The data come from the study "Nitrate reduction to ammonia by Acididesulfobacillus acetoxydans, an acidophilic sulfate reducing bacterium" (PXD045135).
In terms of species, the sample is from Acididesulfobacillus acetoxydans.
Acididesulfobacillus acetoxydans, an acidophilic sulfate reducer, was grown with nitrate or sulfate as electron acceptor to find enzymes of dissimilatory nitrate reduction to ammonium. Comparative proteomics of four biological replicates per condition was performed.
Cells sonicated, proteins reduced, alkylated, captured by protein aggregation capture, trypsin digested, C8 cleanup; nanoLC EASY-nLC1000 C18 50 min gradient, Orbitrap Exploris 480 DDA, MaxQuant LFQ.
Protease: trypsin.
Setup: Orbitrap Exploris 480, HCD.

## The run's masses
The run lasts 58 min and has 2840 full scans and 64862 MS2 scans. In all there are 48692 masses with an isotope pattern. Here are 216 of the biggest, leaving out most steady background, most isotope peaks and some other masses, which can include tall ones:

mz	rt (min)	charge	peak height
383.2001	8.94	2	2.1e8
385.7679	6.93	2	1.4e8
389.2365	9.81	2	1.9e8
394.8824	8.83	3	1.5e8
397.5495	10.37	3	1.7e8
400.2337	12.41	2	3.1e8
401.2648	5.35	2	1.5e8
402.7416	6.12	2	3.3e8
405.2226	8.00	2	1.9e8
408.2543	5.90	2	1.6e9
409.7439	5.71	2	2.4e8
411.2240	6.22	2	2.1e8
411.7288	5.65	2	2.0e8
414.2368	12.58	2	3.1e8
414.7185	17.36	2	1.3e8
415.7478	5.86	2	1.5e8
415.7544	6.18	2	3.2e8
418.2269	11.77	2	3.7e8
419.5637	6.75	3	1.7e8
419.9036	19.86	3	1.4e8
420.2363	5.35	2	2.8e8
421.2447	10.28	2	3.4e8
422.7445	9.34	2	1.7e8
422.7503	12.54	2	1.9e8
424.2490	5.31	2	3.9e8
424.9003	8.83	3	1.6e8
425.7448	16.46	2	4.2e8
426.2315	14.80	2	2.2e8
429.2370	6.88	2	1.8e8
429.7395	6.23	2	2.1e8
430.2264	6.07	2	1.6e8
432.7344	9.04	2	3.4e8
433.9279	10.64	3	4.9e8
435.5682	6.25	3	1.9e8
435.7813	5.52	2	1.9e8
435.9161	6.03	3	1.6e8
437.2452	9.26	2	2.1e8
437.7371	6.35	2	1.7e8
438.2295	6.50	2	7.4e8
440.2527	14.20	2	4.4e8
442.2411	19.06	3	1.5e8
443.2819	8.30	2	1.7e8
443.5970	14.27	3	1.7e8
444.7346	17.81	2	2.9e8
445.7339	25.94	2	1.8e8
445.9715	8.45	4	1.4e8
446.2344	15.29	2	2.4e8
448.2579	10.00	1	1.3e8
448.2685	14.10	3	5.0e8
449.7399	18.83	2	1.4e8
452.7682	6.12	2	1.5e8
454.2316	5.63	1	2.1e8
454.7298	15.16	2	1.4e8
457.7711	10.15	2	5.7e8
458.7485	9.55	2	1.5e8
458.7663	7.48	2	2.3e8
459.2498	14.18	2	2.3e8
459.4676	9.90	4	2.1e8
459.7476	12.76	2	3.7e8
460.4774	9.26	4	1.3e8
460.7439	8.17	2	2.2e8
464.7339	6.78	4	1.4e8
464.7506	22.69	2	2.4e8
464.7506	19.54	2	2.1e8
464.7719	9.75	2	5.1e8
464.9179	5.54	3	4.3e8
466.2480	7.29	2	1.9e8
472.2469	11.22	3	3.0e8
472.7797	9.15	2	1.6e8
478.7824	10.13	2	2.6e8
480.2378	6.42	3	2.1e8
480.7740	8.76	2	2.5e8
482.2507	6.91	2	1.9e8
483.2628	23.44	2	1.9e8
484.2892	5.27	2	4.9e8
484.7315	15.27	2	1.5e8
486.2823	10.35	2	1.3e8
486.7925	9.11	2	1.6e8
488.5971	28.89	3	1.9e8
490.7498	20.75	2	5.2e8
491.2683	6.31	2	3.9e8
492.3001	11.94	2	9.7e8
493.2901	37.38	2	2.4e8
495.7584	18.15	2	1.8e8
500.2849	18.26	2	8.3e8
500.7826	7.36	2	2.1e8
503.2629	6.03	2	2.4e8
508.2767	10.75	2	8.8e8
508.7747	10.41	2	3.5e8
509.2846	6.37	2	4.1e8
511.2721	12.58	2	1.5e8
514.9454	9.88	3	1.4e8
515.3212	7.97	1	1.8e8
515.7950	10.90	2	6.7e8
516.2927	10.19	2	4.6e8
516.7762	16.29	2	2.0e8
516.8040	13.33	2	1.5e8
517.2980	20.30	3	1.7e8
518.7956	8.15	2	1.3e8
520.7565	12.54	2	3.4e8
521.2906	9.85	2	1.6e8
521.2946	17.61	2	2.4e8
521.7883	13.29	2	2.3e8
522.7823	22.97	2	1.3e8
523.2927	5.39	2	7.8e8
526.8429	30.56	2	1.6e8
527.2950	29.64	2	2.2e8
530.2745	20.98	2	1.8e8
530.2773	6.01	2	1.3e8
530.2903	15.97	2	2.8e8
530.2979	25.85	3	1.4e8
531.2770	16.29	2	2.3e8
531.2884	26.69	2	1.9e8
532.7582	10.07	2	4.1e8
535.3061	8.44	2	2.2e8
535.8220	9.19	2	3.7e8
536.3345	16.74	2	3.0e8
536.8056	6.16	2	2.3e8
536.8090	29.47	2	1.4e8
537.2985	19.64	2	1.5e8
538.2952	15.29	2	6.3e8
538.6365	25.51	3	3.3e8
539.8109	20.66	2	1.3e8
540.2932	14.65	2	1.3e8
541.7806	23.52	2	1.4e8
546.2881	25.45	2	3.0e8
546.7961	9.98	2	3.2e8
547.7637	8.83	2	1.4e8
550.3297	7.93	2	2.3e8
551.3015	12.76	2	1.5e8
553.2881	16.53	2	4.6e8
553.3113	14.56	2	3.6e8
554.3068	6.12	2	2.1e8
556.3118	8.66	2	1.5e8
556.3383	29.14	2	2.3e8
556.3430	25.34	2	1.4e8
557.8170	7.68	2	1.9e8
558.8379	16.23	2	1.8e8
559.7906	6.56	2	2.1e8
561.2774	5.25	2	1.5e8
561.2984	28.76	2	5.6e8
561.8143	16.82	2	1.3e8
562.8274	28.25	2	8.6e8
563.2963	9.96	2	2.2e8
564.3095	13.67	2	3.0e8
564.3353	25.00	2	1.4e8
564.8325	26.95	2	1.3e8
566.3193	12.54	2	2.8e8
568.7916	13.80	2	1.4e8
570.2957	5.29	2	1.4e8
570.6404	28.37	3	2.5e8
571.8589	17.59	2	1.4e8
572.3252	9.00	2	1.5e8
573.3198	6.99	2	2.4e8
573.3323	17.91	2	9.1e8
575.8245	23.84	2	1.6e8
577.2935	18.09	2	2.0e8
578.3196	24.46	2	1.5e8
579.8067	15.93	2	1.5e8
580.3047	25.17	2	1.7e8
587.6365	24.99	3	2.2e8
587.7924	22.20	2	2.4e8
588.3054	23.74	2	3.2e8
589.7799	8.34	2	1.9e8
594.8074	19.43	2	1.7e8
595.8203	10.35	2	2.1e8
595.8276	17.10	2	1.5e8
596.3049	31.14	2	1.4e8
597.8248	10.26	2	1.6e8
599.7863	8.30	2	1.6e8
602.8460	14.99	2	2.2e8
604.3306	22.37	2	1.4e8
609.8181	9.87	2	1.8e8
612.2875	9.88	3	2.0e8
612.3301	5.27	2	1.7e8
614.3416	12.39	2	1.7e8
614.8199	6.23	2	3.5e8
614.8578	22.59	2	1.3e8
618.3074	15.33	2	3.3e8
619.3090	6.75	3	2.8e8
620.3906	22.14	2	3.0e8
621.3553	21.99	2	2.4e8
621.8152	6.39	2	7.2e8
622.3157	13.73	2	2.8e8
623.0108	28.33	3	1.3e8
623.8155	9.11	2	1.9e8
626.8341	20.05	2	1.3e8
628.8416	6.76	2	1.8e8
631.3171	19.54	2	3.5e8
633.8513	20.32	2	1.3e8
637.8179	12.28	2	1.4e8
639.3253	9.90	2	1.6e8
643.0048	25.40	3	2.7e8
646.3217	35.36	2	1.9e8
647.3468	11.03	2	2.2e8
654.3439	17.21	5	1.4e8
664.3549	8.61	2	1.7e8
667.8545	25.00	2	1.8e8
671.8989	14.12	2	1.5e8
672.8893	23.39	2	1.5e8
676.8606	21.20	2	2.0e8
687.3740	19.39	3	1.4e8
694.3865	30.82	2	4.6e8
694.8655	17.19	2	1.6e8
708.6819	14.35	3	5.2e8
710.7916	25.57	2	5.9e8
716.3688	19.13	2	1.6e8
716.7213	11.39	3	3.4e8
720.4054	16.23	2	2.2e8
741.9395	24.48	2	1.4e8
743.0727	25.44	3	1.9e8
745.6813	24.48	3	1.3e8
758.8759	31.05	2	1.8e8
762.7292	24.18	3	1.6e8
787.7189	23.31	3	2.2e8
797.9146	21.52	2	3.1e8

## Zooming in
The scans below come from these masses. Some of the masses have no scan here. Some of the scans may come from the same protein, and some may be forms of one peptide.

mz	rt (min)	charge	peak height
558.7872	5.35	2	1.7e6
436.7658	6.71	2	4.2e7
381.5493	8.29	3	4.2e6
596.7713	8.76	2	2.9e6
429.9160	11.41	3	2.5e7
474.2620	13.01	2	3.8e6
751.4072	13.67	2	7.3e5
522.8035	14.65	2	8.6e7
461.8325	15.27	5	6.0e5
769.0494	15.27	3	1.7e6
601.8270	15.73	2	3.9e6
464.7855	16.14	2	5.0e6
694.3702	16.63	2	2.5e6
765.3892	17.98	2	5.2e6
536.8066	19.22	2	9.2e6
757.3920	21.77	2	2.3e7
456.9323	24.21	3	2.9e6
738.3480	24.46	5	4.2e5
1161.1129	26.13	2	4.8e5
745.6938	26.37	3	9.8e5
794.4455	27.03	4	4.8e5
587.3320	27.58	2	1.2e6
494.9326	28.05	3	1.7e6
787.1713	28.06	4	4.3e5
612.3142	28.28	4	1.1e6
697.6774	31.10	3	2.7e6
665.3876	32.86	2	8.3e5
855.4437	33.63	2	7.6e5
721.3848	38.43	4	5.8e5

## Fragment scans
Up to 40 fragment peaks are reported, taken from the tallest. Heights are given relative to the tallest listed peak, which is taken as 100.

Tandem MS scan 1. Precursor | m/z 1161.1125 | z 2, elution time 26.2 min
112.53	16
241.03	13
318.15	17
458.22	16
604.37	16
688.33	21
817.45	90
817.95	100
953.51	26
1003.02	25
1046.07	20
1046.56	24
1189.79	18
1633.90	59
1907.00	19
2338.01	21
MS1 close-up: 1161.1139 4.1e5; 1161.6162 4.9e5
Explained peaks: {"y6": 604.37, "y16": 1633.90, "y16 2+": 817.45, "y21 2+": 1046.07, "b3 +MVS": 318.15, "b7": 688.33, "y16 2+ isotope": 817.95}
ID: MVSVGVDPAGPTKDVTYGSVTLK, possible
Protein: Uncharacterized protein (DEACI_2526, A0A8S0XC10), if the peptide is right

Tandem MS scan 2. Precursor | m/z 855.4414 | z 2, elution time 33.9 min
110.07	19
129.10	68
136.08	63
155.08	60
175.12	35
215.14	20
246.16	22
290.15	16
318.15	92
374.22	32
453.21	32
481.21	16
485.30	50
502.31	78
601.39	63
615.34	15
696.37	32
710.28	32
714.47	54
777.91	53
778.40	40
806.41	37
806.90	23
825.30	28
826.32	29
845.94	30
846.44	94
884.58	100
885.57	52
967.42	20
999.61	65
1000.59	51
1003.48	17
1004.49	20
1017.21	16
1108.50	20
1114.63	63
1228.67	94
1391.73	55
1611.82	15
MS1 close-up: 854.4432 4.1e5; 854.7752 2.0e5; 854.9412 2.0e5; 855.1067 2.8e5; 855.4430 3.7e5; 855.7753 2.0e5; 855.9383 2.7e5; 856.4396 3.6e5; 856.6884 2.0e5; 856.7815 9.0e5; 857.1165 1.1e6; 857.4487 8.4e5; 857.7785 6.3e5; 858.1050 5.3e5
Explained peaks: none made
ID: unidentified

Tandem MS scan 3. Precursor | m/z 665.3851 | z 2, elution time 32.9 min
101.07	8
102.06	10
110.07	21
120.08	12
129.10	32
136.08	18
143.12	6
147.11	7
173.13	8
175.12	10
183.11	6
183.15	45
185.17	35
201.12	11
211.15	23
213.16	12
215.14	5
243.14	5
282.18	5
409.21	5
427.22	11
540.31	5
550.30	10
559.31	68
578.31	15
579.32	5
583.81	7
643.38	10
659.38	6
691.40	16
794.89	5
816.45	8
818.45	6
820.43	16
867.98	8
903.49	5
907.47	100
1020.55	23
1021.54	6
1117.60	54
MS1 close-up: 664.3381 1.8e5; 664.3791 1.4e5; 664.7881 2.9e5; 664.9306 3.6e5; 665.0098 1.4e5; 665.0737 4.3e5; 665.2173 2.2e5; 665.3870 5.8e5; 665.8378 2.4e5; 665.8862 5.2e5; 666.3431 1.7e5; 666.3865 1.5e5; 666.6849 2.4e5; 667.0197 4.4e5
Explained peaks: {"y1 +R": 175.12, "y5": 578.31, "y6 +I": 691.40, "y7 +E": 820.43, "y8 +S": 907.47, "y9 +L": 1020.55, "y10 +P": 1117.60, "y10 2+": 559.31, "b2 +IV": 213.16, "y10-H2O 2+": 550.30, "a2": 185.17, "int(LS-CO)": 173.13, "int(LS-H2O)": 183.11, "int(PL-CO)": 183.15, "int(LS)": 201.12, "int(PL)": 211.15, "int(EI-CO)": 215.14, "int(EI)": 243.14, "int(PLSE)": 427.22, "int(PLSEI)": 540.31, "immonium E": 102.06, "immonium F": 120.08}
ID: IVPLSEINAAFR, confident
Protein: Alcohol dehydrogenase GroES-like domain protein (DEACI_1568, A0A8S0Y2J9)

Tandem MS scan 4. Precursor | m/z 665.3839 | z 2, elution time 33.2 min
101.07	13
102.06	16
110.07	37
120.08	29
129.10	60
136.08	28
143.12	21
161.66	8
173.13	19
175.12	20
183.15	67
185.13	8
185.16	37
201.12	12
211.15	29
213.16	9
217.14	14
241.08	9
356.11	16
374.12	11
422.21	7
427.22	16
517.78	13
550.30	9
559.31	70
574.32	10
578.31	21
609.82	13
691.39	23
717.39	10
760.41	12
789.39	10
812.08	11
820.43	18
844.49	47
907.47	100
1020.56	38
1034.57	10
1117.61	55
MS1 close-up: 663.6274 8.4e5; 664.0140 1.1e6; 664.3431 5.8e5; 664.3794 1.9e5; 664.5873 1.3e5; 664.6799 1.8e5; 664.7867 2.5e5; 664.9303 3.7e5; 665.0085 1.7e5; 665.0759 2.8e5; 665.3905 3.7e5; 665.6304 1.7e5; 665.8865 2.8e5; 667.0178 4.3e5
Same precursor as scan 3 and at about the same time. Shared peaks include that scan's y1, y5, y6, y7, y8, y9, y10 and y10 2+.
Explained peaks: {"y1 +R": 175.12, "y5": 578.31, "y6 +I": 691.39, "y7 +E": 820.43, "y8 +S": 907.47, "y9 +L": 1020.56, "y10 +P": 1117.61, "y10 2+": 559.31, "b2 +IV": 213.16, "y10-H2O 2+": 550.30, "a2": 185.16, "int(LS-CO)": 173.13, "int(PL-CO)": 183.15, "int(LS)": 201.12, "int(PL)": 211.15, "int(PLSE)": 427.22, "immonium E": 102.06, "immonium F": 120.08}
ID: IVPLSEINAAFR, confident
Protein: Alcohol dehydrogenase GroES-like domain protein (DEACI_1568, A0A8S0Y2J9)

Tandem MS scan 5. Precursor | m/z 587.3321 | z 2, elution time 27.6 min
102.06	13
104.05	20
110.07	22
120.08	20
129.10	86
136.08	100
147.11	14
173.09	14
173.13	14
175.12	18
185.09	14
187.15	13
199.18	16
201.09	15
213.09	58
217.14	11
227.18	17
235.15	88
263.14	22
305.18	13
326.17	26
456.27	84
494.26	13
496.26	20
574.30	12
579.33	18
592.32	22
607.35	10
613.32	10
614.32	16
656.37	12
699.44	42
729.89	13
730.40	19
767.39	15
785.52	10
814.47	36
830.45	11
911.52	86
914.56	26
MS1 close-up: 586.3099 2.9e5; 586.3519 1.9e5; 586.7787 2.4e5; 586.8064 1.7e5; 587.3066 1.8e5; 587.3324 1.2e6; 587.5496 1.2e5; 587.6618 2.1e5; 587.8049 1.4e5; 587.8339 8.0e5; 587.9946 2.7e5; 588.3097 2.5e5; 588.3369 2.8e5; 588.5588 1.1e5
Explained peaks: {"y1 +K": 147.11, "y3 +TG": 305.18, "y7": 699.44, "y8 +D": 814.47, "y9 +P": 911.52, "y9 2+": 456.27, "b2 +VY": 263.14, "y1-H2O": 129.10, "a2": 235.15, "int(PD-CO)": 185.09, "int(PD)": 213.09, "int(PDL)": 326.17, "int(PDLPA)": 494.26, "int(PDLPAL)": 607.35, "immonium Y": 136.08}
ID: VYPDLPALTGK, confident
Protein: CoA binding domain protein (DEACI_2544, A0A8S0W3Y1)

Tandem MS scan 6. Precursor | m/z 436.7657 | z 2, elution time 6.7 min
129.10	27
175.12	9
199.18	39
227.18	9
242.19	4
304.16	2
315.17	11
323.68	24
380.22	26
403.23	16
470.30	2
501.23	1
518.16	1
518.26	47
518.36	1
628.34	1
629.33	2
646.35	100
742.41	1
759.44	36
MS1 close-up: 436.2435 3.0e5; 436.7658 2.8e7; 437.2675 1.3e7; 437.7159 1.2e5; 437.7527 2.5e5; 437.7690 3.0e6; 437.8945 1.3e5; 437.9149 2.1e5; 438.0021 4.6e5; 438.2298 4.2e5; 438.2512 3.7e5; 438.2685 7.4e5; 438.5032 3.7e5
Explained peaks: {"y1 +R": 175.12, "y2 +E": 304.16, "y3 +V": 403.23, "y4 +D": 518.26, "y5 +K": 646.35, "y5 2+": 323.68, "y6 +L": 759.44, "y6 2+": 380.22, "b2 +IL": 227.18, "b4 +KD": 470.30, "y4-NH3": 501.23, "y5-H2O": 628.34, "y5-NH3": 629.33, "y5-NH3 2+": 315.17, "y6-NH3": 742.41, "a2": 199.18, "int(LK)": 242.19}
ID: ILKDVER, confident
Protein: Hypoxanthine phosphoribosyltransferase (DEACI_1625, A0A8S0WFE5)

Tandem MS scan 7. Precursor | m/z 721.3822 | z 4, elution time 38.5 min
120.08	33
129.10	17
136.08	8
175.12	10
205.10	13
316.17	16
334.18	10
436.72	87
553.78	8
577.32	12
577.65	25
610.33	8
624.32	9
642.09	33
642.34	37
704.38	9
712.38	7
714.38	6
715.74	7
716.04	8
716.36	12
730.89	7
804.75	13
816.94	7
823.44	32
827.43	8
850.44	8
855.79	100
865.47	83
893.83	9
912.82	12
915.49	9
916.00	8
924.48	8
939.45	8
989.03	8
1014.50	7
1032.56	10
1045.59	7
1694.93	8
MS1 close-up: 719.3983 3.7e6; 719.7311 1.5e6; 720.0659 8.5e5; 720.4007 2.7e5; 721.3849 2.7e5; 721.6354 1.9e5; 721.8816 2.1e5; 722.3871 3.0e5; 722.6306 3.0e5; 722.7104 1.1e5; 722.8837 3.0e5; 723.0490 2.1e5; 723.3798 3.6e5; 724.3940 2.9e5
Explained peaks: {"y1 +R": 175.12, "y6 2+": 436.72, "y9 2+ +LFD": 624.32, "y13 2+": 823.44, "y15 2+ +SP": 915.49, "y23 3+": 855.79, "y23 4+": 642.09, "b2 +FG": 205.10, "b15 2+": 712.38, "b13-H2O 2+": 610.33, "immonium F": 120.08, "y23 4+ isotope": 642.34}
ID: FGLPGGTLRPGSPADLVLFDPEWRER, probable
Protein: Dihydroorotase (pyrC, A0A8S0W549)

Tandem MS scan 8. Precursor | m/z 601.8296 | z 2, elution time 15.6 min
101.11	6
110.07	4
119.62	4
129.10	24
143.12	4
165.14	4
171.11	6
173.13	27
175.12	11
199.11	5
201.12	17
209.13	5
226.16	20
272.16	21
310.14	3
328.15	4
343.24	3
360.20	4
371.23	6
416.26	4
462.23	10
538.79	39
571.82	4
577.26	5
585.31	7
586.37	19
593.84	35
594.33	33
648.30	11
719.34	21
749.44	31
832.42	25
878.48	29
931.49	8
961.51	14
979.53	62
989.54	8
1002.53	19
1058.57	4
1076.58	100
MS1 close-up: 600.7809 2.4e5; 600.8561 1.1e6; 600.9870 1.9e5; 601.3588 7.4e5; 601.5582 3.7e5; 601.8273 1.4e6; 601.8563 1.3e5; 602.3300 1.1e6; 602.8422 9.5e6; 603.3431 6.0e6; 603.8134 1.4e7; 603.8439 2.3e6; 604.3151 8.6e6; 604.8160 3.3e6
Explained peaks: {"y1 +R": 175.12, "y4 +TGE": 462.23, "y5 +D": 577.26, "y6 +A": 648.30, "y7 +A": 719.34, "y8 +L": 832.42, "y9 +V": 931.49, "y10 +A": 1002.53, "b2 +TV": 201.12, "b3 +A": 272.16, "b4 +V": 371.23, "a2": 173.13, "a4": 343.24}
ID: TVAVLAADTGER, confident
Protein: Cysteine synthase (DEACI_2343, A0A8S0XBV4)

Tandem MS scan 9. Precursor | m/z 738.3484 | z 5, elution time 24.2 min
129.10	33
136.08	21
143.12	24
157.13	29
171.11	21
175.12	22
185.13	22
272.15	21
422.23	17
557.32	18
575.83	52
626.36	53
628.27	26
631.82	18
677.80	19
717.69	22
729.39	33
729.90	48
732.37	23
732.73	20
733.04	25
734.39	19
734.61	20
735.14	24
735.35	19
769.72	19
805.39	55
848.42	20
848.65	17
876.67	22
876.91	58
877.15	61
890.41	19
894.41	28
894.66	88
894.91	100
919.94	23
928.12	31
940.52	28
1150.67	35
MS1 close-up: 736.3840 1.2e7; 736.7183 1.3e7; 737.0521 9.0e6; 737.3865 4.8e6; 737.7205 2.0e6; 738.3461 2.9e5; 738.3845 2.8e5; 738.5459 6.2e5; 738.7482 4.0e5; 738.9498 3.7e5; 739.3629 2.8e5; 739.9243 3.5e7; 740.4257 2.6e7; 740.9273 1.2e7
Explained peaks: none made
ID: no reliable match

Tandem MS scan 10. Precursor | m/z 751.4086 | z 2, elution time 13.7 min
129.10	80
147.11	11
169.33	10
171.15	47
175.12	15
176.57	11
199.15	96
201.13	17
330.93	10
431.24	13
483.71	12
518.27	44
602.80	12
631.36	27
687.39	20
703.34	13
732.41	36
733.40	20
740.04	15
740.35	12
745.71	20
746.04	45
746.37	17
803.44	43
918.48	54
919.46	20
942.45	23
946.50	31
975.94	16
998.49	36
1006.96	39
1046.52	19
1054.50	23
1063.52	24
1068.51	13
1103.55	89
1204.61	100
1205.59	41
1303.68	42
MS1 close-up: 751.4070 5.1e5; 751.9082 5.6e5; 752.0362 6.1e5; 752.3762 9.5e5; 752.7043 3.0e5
Explained peaks: {"y1 +R": 175.12, "y4 +GAQ": 431.24, "y5 +S": 518.27, "y6 +L": 631.36, "y7 +T": 732.41, "y8 +A": 803.44, "y9 +D": 918.48, "y10 +Q": 1046.52, "y11 +G": 1103.55, "y12 +T": 1204.61, "y12 2+": 602.80, "y13 +V": 1303.68, "b2 +VV": 199.15, "a2": 171.15, "int(VT)": 201.13}
ID: VVVTGQDATLSGAQR, confident
Protein: D-xylose-binding periplasmic protein (DEACI_2805, A0A8S0XCH0)

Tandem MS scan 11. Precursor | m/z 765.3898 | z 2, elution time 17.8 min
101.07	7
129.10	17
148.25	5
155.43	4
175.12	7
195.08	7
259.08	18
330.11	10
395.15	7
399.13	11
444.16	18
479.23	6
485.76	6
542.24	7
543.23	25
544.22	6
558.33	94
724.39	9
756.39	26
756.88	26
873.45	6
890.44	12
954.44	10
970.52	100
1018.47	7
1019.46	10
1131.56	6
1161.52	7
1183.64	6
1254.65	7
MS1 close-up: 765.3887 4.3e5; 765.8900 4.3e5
Explained peaks: {"y6": 558.33, "y9 +SLD": 873.45, "y10 +P": 970.52, "y10 2+": 485.76, "y12 +NV": 1183.64, "y13 +A": 1254.65, "y1-H2O": 129.10, "b2-NH3": 259.08, "b3-NH3": 330.11, "b4-NH3": 444.16, "b5-H2O": 542.24, "b5-NH3": 543.23, "b9-H2O": 954.44, "a1": 101.07, "parent-H2O 2+": 756.39, "parent-NH3 2+": 756.88}
ID: QM(ox)ANVPSLDPGGTVK, probable
Protein: Uncharacterized protein (DEACI_2526, A0A8S0XC10)

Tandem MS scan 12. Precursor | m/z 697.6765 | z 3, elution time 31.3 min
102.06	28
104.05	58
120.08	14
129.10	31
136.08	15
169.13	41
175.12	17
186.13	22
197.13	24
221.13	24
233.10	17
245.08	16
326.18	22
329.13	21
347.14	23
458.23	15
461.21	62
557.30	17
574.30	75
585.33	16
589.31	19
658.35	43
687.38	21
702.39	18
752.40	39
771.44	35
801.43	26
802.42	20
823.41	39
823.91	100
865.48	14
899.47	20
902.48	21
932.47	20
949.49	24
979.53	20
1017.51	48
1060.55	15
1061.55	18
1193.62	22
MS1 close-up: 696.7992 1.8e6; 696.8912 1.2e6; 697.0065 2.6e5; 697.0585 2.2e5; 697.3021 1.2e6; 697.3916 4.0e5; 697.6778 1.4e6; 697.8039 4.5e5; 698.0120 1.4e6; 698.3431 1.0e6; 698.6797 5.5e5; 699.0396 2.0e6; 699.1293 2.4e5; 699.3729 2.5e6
Explained peaks: {"y1 +R": 175.12, "y4 +GND": 461.21, "y6 +LL": 687.38, "y7 +N": 801.43, "y8 +M": 932.47, "b5": 574.30, "b8 +PVE": 899.47, "b7-H2O": 752.40, "int(PVE)": 326.18, "int(MTN)": 347.14, "immonium E": 102.06, "immonium M": 104.05}
ID: KMTNVPVEMEMNLLGNDR, probable
Protein: Uncharacterized protein (DEACI_2526, A0A8S0XC10)

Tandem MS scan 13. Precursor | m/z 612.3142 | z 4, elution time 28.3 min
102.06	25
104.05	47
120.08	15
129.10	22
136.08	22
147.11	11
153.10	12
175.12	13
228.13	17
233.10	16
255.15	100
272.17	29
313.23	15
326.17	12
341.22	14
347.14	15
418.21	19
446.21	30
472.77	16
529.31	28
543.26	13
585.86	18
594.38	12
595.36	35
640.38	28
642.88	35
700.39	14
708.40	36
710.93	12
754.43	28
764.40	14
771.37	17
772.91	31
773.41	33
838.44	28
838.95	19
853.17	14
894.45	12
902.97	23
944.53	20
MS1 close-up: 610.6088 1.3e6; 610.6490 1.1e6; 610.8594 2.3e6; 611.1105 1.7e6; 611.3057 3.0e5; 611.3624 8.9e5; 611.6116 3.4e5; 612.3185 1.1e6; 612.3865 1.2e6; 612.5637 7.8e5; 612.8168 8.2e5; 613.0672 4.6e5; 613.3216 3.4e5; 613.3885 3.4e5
Explained peaks: {"y1 +K": 147.11, "y8": 944.53, "y8 2+": 472.77, "y9 2+ +L": 529.31, "y10 2+ +L": 585.86, "y11 2+ +N": 642.88, "y12 2+ +M": 708.40, "y13 2+ +E": 772.91, "y14 2+ +M": 838.44, "y15 2+ +E": 902.97, "b2 +MT": 233.10, "b3 +N": 347.14, "b4 +V": 446.21, "b5 +P": 543.26, "b7 +VE": 771.37, "y1-H2O": 129.10, "y13-NH3 2+": 764.40, "y15-NH3 2+": 894.45, "a4": 418.21, "int(NL)": 228.13, "int(PVE)": 326.17, "int(NLL)": 341.22, "immonium E": 102.06, "immonium M": 104.05, "y13 2+ isotope": 773.41}
ID: MTNVPVEMEMNLLGNDRQKVK, confident
Protein: Uncharacterized protein (DEACI_2526, A0A8S0XC10)

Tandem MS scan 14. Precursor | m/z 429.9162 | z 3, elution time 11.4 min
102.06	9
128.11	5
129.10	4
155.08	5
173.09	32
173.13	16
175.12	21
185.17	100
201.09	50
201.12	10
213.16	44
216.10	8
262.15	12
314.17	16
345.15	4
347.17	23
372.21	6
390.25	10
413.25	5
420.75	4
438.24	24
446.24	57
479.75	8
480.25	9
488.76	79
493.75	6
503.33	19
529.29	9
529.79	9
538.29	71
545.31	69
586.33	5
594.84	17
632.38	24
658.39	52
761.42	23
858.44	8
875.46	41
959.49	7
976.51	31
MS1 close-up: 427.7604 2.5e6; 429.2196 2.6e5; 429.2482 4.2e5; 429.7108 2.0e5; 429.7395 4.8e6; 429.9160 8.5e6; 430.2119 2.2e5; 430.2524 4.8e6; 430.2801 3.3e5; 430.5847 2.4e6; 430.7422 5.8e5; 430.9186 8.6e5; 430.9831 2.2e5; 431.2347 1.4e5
Explained peaks: {"y1 +R": 175.12, "y2 +S": 262.15, "y3 +K": 390.25, "y4 +L": 503.33, "y5 +E": 632.38, "y6 +E": 761.42, "y7 +N": 875.46, "y7 2+": 438.24, "y8 +T": 976.51, "y8 2+": 488.76, "y9 2+ +V": 538.29, "y10 2+ +L": 594.84, "b2 +VL": 213.16, "y6-H2O 2+": 372.21, "y7-NH3": 858.44, "y8-NH3": 959.49, "y8-H2O 2+": 479.75, "y8-NH3 2+": 480.25, "y9-H2O 2+": 529.29, "a2": 185.17, "int(VT-CO)": 173.13, "int(VT)": 201.12, "int(TN)": 216.10, "int(TNE)": 345.15, "immonium E": 102.06, "y9-H2O 2+ isotope": 529.79}
ID: VLVTNEELKSR, confident
Protein: Hypoxanthine phosphoribosyltransferase (DEACI_1625, A0A8S0WFE5)
Apparently also in the isolation window: AEIVVGDR (2+, m/z 429.74): b2 201.09, b3 314.17, y3 347.17, y4 446.24, y5 545.31, y6 658.39

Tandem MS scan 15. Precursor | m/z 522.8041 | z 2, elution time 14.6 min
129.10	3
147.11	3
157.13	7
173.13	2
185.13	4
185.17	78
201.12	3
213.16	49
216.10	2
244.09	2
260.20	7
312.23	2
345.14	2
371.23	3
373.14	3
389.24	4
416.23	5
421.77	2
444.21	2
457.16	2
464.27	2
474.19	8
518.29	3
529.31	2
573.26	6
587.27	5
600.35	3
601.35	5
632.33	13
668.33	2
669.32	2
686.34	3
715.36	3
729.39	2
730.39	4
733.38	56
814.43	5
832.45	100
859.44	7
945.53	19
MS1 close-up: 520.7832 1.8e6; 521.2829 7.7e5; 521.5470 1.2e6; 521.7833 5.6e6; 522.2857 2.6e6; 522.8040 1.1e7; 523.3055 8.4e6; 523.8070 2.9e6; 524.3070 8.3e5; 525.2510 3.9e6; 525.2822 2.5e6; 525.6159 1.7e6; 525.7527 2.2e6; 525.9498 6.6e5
Relative to scan 14, this peptide measures about 243.13 Da lighter. The peaks in common include scan 14's b2. Shifted by that mass: that scan's y3 to 147.11 (y1 here), y4 to 260.20 (y2 here), y5 to 389.24 (y3 here), y6 to 518.29 (y4 here), y7 to 632.33 (y5 here).
Explained peaks: {"y1 +K": 147.11, "y2 +L": 260.20, "y3 +E": 389.24, "y4 +E": 518.29, "y5 +N": 632.33, "y6 +T": 733.38, "y7 +V": 832.45, "y8 +L": 945.53, "b2 +VL": 213.16, "b3 +V": 312.23, "y1-H2O": 129.10, "y3-H2O": 371.23, "y6-H2O": 715.36, "y7-H2O": 814.43, "y8-H2O 2+": 464.27, "a2": 185.17, "int(VT-CO)": 173.13, "int(VT)": 201.12, "int(TN)": 216.10, "int(NE)": 244.09, "int(TNE)": 345.14, "int(NEE)": 373.14, "int(VTNE)": 444.21, "int(TNEE)": 474.19}
ID: VLVTNEELK, confident
Protein: Hypoxanthine phosphoribosyltransferase (DEACI_1625, A0A8S0WFE5)
Apparently also in the isolation window: ALEEALGSPR (2+, m/z 521.78): b2 185.13, y4 416.23, y5 529.31, y6 600.35, y7 729.39

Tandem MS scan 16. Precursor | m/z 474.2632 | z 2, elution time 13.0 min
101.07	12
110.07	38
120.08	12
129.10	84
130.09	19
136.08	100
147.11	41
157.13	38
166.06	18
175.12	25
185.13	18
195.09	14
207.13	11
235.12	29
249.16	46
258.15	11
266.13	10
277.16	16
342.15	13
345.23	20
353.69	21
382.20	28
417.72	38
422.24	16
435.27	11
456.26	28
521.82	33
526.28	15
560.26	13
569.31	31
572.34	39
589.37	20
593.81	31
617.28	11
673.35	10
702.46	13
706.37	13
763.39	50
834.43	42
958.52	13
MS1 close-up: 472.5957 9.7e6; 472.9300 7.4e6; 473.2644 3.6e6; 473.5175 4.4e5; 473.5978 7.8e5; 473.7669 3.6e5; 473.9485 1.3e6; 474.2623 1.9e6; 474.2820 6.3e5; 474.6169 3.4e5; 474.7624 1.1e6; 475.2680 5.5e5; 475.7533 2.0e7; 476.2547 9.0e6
Explained peaks: {"y1 +K": 147.11, "y3 +FQ": 422.24, "y4 +F": 569.31, "y5 +H": 706.37, "y5 2+": 353.69, "y6 +G": 763.39, "y6 2+": 382.20, "y7 +A": 834.43, "y7 2+": 417.72, "b2 +LA": 185.13, "b5 +GHF": 526.28, "b6 +F": 673.35, "y1-H2O": 129.10, "y1-NH3": 130.09, "y2-NH3": 258.15, "a2": 157.13, "int(GH)": 195.09, "int(AGH)": 266.13, "int(GHF)": 342.15, "immonium Q": 101.07, "immonium H": 110.07, "immonium F": 120.08}
ID: LAGHFFQK, confident
Protein: Alcohol dehydrogenase GroES-like domain protein (DEACI_1568, A0A8S0Y2J9)

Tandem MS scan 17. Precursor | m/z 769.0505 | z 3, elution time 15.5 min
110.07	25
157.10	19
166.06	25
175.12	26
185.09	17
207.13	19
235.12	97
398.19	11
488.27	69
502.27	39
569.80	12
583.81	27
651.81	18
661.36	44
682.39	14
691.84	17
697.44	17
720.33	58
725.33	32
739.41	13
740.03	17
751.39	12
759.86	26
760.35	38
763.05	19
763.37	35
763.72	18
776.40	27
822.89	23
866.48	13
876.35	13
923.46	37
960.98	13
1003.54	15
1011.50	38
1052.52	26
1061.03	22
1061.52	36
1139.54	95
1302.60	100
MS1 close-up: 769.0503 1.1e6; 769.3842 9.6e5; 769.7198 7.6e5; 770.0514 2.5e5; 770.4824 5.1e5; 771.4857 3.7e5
Explained peaks: {"y1 +R": 175.12, "y5": 661.36, "y6 +D": 776.40, "y7 +F": 923.46, "y8 +E": 1052.52, "y9 +S": 1139.54, "y10 +Y": 1302.60, "y10 2+": 651.81, "y11 2+ +H": 720.33, "y15 2+": 960.98, "y16 2+ +T": 1011.50, "y17 2+ +V": 1061.03, "y18 3+ +P": 740.03, "b2 +SP": 185.09, "b8": 866.48, "b9 +H": 1003.54, "b9 2+": 502.27, "b10 2+ +Y": 583.81, "b12 2+ +SE": 691.84, "b14 2+ +FD": 822.89, "y12-H2O 2+": 759.86, "y12-NH3 2+": 760.35, "a2": 157.10, "parent-H2O 3+": 763.05, "parent-NH3 3+": 763.37, "int(PH-CO)": 207.13, "int(PH)": 235.12, "int(PHY)": 398.19, "int(PVTLRD)": 682.39, "immonium H": 110.07}
ID: SPVTLRDPHYSEFDTQKER, confident
Protein: Uncharacterized protein (DEACI_2570, A0A8S0W8L4)

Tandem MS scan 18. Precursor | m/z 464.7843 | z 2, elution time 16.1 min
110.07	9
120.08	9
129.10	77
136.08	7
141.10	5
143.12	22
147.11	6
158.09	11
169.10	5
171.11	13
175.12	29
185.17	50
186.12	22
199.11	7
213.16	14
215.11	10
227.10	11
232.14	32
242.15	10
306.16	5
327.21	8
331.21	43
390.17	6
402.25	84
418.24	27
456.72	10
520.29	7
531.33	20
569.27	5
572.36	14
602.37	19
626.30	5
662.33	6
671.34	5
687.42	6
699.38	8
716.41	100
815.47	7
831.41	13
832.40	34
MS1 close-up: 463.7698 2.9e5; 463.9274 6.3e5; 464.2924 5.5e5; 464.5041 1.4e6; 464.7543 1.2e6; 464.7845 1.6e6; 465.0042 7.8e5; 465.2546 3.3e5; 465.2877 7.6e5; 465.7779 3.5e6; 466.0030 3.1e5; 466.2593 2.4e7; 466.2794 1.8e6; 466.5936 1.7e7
Explained peaks: {"y1 +R": 175.12, "y4 +GSV": 418.24, "y5 +L": 531.33, "y6 +A": 602.37, "y7 +N": 716.41, "y8 +V": 815.47, "b2 +LV": 213.16, "b3 +N": 327.21, "y1-NH3": 158.09, "y7-NH3": 699.38, "a2": 185.17, "int(ALG)": 242.15}
ID: LVNALGSVR, confident
Protein: Bacterial transferase hexapeptide (Six repeats) (DEACI_2065, A0A8S0VYL9)

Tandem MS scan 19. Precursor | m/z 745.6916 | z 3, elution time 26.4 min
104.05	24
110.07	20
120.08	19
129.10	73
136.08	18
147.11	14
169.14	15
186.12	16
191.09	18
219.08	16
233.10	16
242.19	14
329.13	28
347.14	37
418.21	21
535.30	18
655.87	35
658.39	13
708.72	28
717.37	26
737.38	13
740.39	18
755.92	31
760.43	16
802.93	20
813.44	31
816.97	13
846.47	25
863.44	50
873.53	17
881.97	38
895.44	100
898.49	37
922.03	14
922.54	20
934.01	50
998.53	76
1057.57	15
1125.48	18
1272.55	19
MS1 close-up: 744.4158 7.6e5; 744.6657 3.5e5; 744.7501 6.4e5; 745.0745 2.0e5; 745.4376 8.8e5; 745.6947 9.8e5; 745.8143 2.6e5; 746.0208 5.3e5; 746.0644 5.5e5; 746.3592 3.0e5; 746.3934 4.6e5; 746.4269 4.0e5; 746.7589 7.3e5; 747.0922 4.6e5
Explained peaks: {"y1 +K": 147.11, "y6": 717.37, "y9 +NLL": 1057.57, "y15 2+": 895.44, "b2 +MT": 233.10, "b3 +N": 347.14, "y1-H2O": 129.10, "y7-NH3": 813.44, "y15-CH4SO 2+": 863.44, "b3-H2O": 329.13, "immonium M": 104.05}
ID: MTNVPVEMEM(ox)NLLGNDRQK, possible; MTNVPVEM(ox)EMNLLGNDRQK, possible
Protein: Uncharacterized protein (DEACI_2526, A0A8S0XC10)

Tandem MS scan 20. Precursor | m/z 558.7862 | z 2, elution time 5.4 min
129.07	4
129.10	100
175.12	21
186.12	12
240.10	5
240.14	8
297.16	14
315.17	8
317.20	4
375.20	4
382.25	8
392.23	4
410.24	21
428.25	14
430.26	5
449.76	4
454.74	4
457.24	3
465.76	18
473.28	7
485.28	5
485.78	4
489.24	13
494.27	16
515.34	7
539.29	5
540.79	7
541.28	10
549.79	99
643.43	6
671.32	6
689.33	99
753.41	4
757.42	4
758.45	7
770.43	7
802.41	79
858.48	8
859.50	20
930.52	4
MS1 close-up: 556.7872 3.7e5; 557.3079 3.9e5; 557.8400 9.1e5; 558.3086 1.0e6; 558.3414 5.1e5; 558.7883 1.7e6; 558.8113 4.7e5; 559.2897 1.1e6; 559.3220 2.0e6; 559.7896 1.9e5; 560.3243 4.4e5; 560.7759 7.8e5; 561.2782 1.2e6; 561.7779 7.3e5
Explained peaks: {"y1 +R": 175.12, "y3 +AE": 375.20, "y4 +N": 489.24, "y6 +EA": 689.33, "y7 +I": 802.41, "y8 2+ +K": 465.76, "y9 2+ +G": 494.27, "b3 +EGK": 315.17, "b4 +I": 428.25, "y6-H2O": 671.32, "y8-NH3 2+": 457.24, "b3-H2O": 297.16, "b4-H2O": 410.24, "b5-H2O": 539.29, "parent-H2O 2+": 549.79, "int(GK)": 186.12}
ID: EGKIEANAER, confident
Protein: Dihydroorotase (pyrC, A0A8S0W549)

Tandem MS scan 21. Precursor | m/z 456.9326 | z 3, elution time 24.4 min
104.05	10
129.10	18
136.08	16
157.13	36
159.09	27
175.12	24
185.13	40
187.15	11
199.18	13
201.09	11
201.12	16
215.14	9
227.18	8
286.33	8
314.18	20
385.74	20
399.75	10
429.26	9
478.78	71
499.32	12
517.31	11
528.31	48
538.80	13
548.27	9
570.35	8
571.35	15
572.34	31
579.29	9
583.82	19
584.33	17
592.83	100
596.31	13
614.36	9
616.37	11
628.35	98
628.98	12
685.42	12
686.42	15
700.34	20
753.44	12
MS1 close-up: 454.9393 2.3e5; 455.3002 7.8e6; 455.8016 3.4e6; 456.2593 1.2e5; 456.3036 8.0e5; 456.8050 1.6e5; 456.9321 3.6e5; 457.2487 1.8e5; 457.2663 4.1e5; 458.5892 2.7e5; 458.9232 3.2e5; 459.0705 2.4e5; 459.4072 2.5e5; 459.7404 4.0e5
Explained peaks: {"y1 +R": 175.12, "y4 +PAR": 499.32, "y5 +A": 570.35, "y7 2+ +SL": 385.74, "y8 2+ +W": 478.78, "y9 2+ +V": 528.31, "y10 2+ +E": 592.83, "y11 2+ +A": 628.35, "b2 +LA": 185.13, "b3 +E": 314.18, "y7-NH3": 753.44, "y10-H2O 2+": 583.82, "a2": 157.13, "int(AE)": 201.09, "int(SL)": 201.12, "immonium W": 159.09}
ID: LAEVWSLAPARR, confident
Protein: Dihydroorotase (pyrC, A0A8S0W549)

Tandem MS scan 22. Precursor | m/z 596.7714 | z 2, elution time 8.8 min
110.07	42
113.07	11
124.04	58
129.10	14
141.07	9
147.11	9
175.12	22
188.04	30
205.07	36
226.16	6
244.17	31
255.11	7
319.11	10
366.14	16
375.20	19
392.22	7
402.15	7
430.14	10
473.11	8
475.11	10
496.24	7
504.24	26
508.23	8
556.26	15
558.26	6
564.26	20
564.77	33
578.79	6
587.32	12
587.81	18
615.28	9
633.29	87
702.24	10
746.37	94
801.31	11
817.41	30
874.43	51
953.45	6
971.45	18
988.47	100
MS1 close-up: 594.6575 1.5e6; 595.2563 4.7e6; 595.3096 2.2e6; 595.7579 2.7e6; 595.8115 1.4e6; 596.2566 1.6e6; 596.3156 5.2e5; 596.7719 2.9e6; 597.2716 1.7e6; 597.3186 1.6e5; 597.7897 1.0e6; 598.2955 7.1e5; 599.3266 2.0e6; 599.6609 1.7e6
Explained peaks: {"y1 +R": 175.12, "y3 +AE": 375.20, "y4 +E": 504.24, "y5 +E": 633.29, "y6 +I": 746.37, "y7 +A": 817.41, "y8 +G": 874.43, "y9 +N": 988.47, "b2 +GM(ox)": 205.07, "b3 +N": 319.11, "y5-H2O": 615.28, "y9-NH3": 971.45, "b2-CH4SO": 141.07, "b3-CH4SO": 255.11, "b5-NH3": 430.14, "b8-NH3": 801.31}
ID: GM(ox)NGAIEEAER, confident
Protein: Cysteine synthase (DEACI_2343, A0A8S0XBV4)

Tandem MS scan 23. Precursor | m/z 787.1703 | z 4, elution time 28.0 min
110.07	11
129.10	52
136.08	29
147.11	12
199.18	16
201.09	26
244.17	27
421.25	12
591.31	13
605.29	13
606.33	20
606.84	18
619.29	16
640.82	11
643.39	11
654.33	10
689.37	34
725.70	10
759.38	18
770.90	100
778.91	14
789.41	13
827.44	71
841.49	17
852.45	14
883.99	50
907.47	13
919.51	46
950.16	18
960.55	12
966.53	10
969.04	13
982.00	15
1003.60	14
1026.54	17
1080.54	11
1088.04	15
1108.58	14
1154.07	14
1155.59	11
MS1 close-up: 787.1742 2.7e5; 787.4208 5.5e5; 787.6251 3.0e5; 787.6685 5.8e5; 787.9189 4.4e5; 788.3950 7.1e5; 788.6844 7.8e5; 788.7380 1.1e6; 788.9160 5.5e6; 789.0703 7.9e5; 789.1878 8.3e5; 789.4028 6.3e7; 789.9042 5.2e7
Explained peaks: {"y13 2+": 689.37, "y14 2+ +Y": 770.90, "y15 2+ +L": 827.44, "y16 2+ +L": 883.99, "y17 2+ +A": 919.51, "y18 2+ +V": 969.04, "y19 2+ +D": 1026.54, "y23 3+": 852.45, "b2 +AE": 201.09, "b5 +VKY": 591.31, "b10 2+": 605.29, "immonium Y": 136.08}
ID: AEVKYPDKYDVALLYSSRPAQTAGVFTR, probable
Protein: Arginine biosynthesis bifunctional protein ArgJ (argJ, A0A8S0XAR5)

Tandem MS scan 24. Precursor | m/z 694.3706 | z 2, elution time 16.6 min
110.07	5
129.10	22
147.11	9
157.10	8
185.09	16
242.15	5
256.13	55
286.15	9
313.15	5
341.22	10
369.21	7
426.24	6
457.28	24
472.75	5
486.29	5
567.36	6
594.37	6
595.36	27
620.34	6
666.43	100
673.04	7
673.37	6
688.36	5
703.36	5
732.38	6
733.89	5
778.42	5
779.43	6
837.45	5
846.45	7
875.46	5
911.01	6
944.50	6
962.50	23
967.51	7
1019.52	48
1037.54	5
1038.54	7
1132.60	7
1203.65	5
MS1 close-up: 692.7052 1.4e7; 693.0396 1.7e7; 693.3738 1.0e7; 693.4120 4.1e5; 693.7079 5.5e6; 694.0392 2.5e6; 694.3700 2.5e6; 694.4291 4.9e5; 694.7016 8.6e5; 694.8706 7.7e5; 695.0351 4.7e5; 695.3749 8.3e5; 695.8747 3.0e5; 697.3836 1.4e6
Explained peaks: {"y1 +K": 147.11, "y4 +PNV": 457.28, "y5 +Y": 620.34, "y7 +GT": 778.42, "y9 +PS": 962.50, "y10 +G": 1019.52, "y11 +I": 1132.60, "y12 +A": 1203.65, "b2 +SP": 185.09, "b3 +A": 256.13, "b4 +I": 369.21, "b5 +G": 426.24, "y1-H2O": 129.10, "y9-H2O": 944.50, "y9-H2O 2+": 472.75, "a2": 157.10, "a4": 341.22, "int(AIG)": 242.15}
ID: SPAIGPSGTYPNVK, confident
Protein: 4Fe-4S ferredoxin-type, iron-sulphur binding domain protein (DEACI_0348, A0A8S0VY05)

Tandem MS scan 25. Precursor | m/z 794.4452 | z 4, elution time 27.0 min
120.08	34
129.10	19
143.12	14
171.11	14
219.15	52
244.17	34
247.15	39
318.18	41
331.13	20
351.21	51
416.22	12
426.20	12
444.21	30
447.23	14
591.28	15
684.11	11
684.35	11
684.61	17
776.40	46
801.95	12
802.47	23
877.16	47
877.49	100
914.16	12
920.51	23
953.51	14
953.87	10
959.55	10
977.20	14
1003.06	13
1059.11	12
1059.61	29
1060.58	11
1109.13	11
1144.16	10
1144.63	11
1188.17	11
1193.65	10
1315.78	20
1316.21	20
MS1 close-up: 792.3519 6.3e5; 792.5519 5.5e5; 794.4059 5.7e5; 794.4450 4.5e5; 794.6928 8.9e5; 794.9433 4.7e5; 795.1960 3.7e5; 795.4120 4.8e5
Explained peaks: {"y2 +PK": 244.17, "y21 2+": 1059.11, "y23 2+ +AV": 1144.16, "y27 3+": 877.16, "b2 +VF": 247.15, "b3 +A": 318.18, "y1-H2O": 129.10, "a2": 219.15, "int(FAVE)": 447.23, "immonium F": 120.08, "y27 3+ isotope": 877.49, "y21 2+ isotope": 1059.61}
ID: VFAVEPSASAVLSGKEPGPHKIQGIGAGFVPK, possible
Protein: Cysteine synthase (DEACI_2343, A0A8S0XBV4), if the peptide is right

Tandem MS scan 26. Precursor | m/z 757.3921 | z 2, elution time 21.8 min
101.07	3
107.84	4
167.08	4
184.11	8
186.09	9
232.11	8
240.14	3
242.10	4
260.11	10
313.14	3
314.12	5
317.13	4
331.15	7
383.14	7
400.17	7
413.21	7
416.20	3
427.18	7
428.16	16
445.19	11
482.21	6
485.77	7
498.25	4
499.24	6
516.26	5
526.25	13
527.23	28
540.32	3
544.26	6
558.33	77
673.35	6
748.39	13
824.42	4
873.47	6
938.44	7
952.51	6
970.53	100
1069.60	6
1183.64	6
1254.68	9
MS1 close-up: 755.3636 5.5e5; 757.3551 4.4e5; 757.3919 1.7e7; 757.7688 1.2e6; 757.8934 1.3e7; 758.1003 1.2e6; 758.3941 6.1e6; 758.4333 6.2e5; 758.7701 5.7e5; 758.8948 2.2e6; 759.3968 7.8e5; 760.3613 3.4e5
Against scan 11, the neutral mass is about 16.00 Da lighter. Shared peaks include scan 11's y6, y9, y10, y10 2+, y12 and y13.
Explained peaks: {"y6": 558.33, "y7 +D": 673.35, "y9 +SL": 873.47, "y10 +P": 970.53, "y10 2+": 485.77, "y11 +V": 1069.60, "y12 +N": 1183.64, "y13 +A": 1254.68, "b2 +QM": 260.11, "b3 +A": 331.15, "b4 +N": 445.19, "b5 +V": 544.26, "y6-H2O": 540.32, "y10-H2O": 952.51, "b2-H2O": 242.10, "b3-NH3": 314.12, "b4-H2O": 427.18, "b4-NH3": 428.16, "b5-H2O": 526.25, "b5-NH3": 527.23, "b9-H2O": 938.44, "a1": 101.07, "a2": 232.11, "a5": 516.26, "parent-H2O 2+": 748.39, "int(AN)": 186.09, "int(MAN)": 317.13, "int(PSLD)": 413.21, "int(MANV)": 416.20}
ID: QMANVPSLDPGGTVK, confident
Protein: Uncharacterized protein (DEACI_2526, A0A8S0XC10)

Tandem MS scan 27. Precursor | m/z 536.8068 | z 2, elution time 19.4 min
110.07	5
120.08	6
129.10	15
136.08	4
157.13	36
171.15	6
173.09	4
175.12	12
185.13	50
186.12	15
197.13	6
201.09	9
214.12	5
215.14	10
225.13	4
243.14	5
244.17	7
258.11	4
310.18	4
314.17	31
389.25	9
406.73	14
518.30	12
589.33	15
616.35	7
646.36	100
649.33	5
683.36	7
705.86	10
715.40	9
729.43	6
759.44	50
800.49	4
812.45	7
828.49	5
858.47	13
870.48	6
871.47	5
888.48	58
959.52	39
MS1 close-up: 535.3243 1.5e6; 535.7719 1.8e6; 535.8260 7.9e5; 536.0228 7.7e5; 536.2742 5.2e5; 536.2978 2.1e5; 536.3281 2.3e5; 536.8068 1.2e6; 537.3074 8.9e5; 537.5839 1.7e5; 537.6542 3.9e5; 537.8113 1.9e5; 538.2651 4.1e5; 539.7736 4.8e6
Explained peaks: {"y1 +R": 175.12, "y3 +IT": 389.25, "y4 +E": 518.30, "y5 +A": 589.33, "y6 +G": 646.36, "y7 +L": 759.44, "y8 +E": 888.48, "y9 +A": 959.52, "b2 +IA": 185.13, "b3 +E": 314.17, "y8-H2O": 870.48, "a2": 157.13, "int(AE-CO)": 173.09, "int(IT-H2O)": 197.13, "int(AE)": 201.09, "int(IT)": 215.14, "int(EL-H2O)": 225.13, "int(EL)": 243.14, "int(GAE)": 258.11}
ID: IAELGAEITR, confident
Protein: Hypoxanthine phosphoribosyltransferase (DEACI_1625, A0A8S0WFE5)

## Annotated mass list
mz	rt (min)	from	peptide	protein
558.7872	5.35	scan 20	EGKIEANAER	pyrC
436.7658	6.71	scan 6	ILKDVER	Hypoxanthine phosphoribosyltransferase (A0A8S0WFE5)
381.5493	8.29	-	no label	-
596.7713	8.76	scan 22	GM(ox)NGAIEEAER	Cysteine synthase (A0A8S0XBV4)
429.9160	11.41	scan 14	VLVTNEELKSR	Hypoxanthine phosphoribosyltransferase (A0A8S0WFE5)
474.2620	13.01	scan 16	LAGHFFQK	Alcohol dehydrogenase GroES-like domain protein (A0A8S0Y2J9)
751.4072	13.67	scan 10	VVVTGQDATLSGAQR	D-xylose-binding periplasmic protein (A0A8S0XCH0)
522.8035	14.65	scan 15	VLVTNEELK	Hypoxanthine phosphoribosyltransferase (A0A8S0WFE5)
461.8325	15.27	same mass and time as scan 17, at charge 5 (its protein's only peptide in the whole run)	SPVTLRDPHYSEFDTQKER	Uncharacterized protein (A0A8S0W8L4) (rests on one peptide)
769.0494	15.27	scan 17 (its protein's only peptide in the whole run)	SPVTLRDPHYSEFDTQKER	Uncharacterized protein (A0A8S0W8L4) (rests on one peptide)
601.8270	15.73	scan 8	TVAVLAADTGER	Cysteine synthase (A0A8S0XBV4)
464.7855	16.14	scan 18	LVNALGSVR	Bacterial transferase hexapeptide (Six repeats) (A0A8S0VYL9)
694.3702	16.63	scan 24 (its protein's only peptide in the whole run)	SPAIGPSGTYPNVK	4Fe-4S ferredoxin-type, iron-sulphur binding domain protein (A0A8S0VY05) (rests on one peptide)
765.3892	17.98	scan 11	QM(ox)ANVPSLDPGGTVK	Uncharacterized protein (A0A8S0XC10)
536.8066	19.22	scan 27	IAELGAEITR	Hypoxanthine phosphoribosyltransferase (A0A8S0WFE5)
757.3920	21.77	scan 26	QMANVPSLDPGGTVK	Uncharacterized protein (A0A8S0XC10)
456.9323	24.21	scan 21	LAEVWSLAPARR	pyrC
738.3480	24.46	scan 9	no label	-
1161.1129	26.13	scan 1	MVSVGVDPAGPTKDVTYGSVTLK (uncertain)	Uncharacterized protein (A0A8S0XC10), if the peptide is right
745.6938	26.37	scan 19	MTNVPVEMEM(ox)NLLGNDRQK (site uncertain)	Uncharacterized protein (A0A8S0XC10)
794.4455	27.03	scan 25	VFAVEPSASAVLSGKEPGPHKIQGIGAGFVPK (uncertain)	Cysteine synthase (A0A8S0XBV4), if the peptide is right
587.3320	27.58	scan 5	VYPDLPALTGK	CoA binding domain protein (A0A8S0W3Y1)
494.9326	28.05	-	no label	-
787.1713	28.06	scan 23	AEVKYPDKYDVALLYSSRPAQTAGVFTR	argJ
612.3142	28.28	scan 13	MTNVPVEMEMNLLGNDRQKVK	Uncharacterized protein (A0A8S0XC10)
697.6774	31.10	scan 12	KMTNVPVEMEMNLLGNDR	Uncharacterized protein (A0A8S0XC10)
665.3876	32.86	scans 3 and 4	IVPLSEINAAFR	Alcohol dehydrogenase GroES-like domain protein (A0A8S0Y2J9)
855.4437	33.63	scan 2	no label	-
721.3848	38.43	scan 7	FGLPGGTLRPGSPADLVLFDPEWRER	pyrC

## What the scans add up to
- Scans 3, 4 and 16: 2 peptides of Alcohol dehydrogenase GroES-like domain protein (DEACI_1568, A0A8S0Y2J9). These scans cover residues 300-307 and 319-330 of its 347 residues.
- Scans 6, 14, 15 and 27: 4 peptides of Hypoxanthine phosphoribosyltransferase (DEACI_1625, A0A8S0WFE5). These scans cover residues 8-28 and 81-87 of its 179 residues.
- Scans 7, 20 and 21: 3 peptides of Dihydroorotase (pyrC, A0A8S0W549). These scans cover residues 25-34 and 357-394 of its 444 residues.
- Scans 8 and 22: 2 peptides of Cysteine synthase (DEACI_2343, A0A8S0XBV4). These scans cover residues 124-134 and 288-299 of its 308 residues. Scan 25 may belong here too.
- Scans 11, 12, 13, 19 and 26: 4 peptides of Uncharacterized protein (DEACI_2526, A0A8S0XC10). These scans cover residues 94-130 of its 187 residues. Scan 1 may belong here too.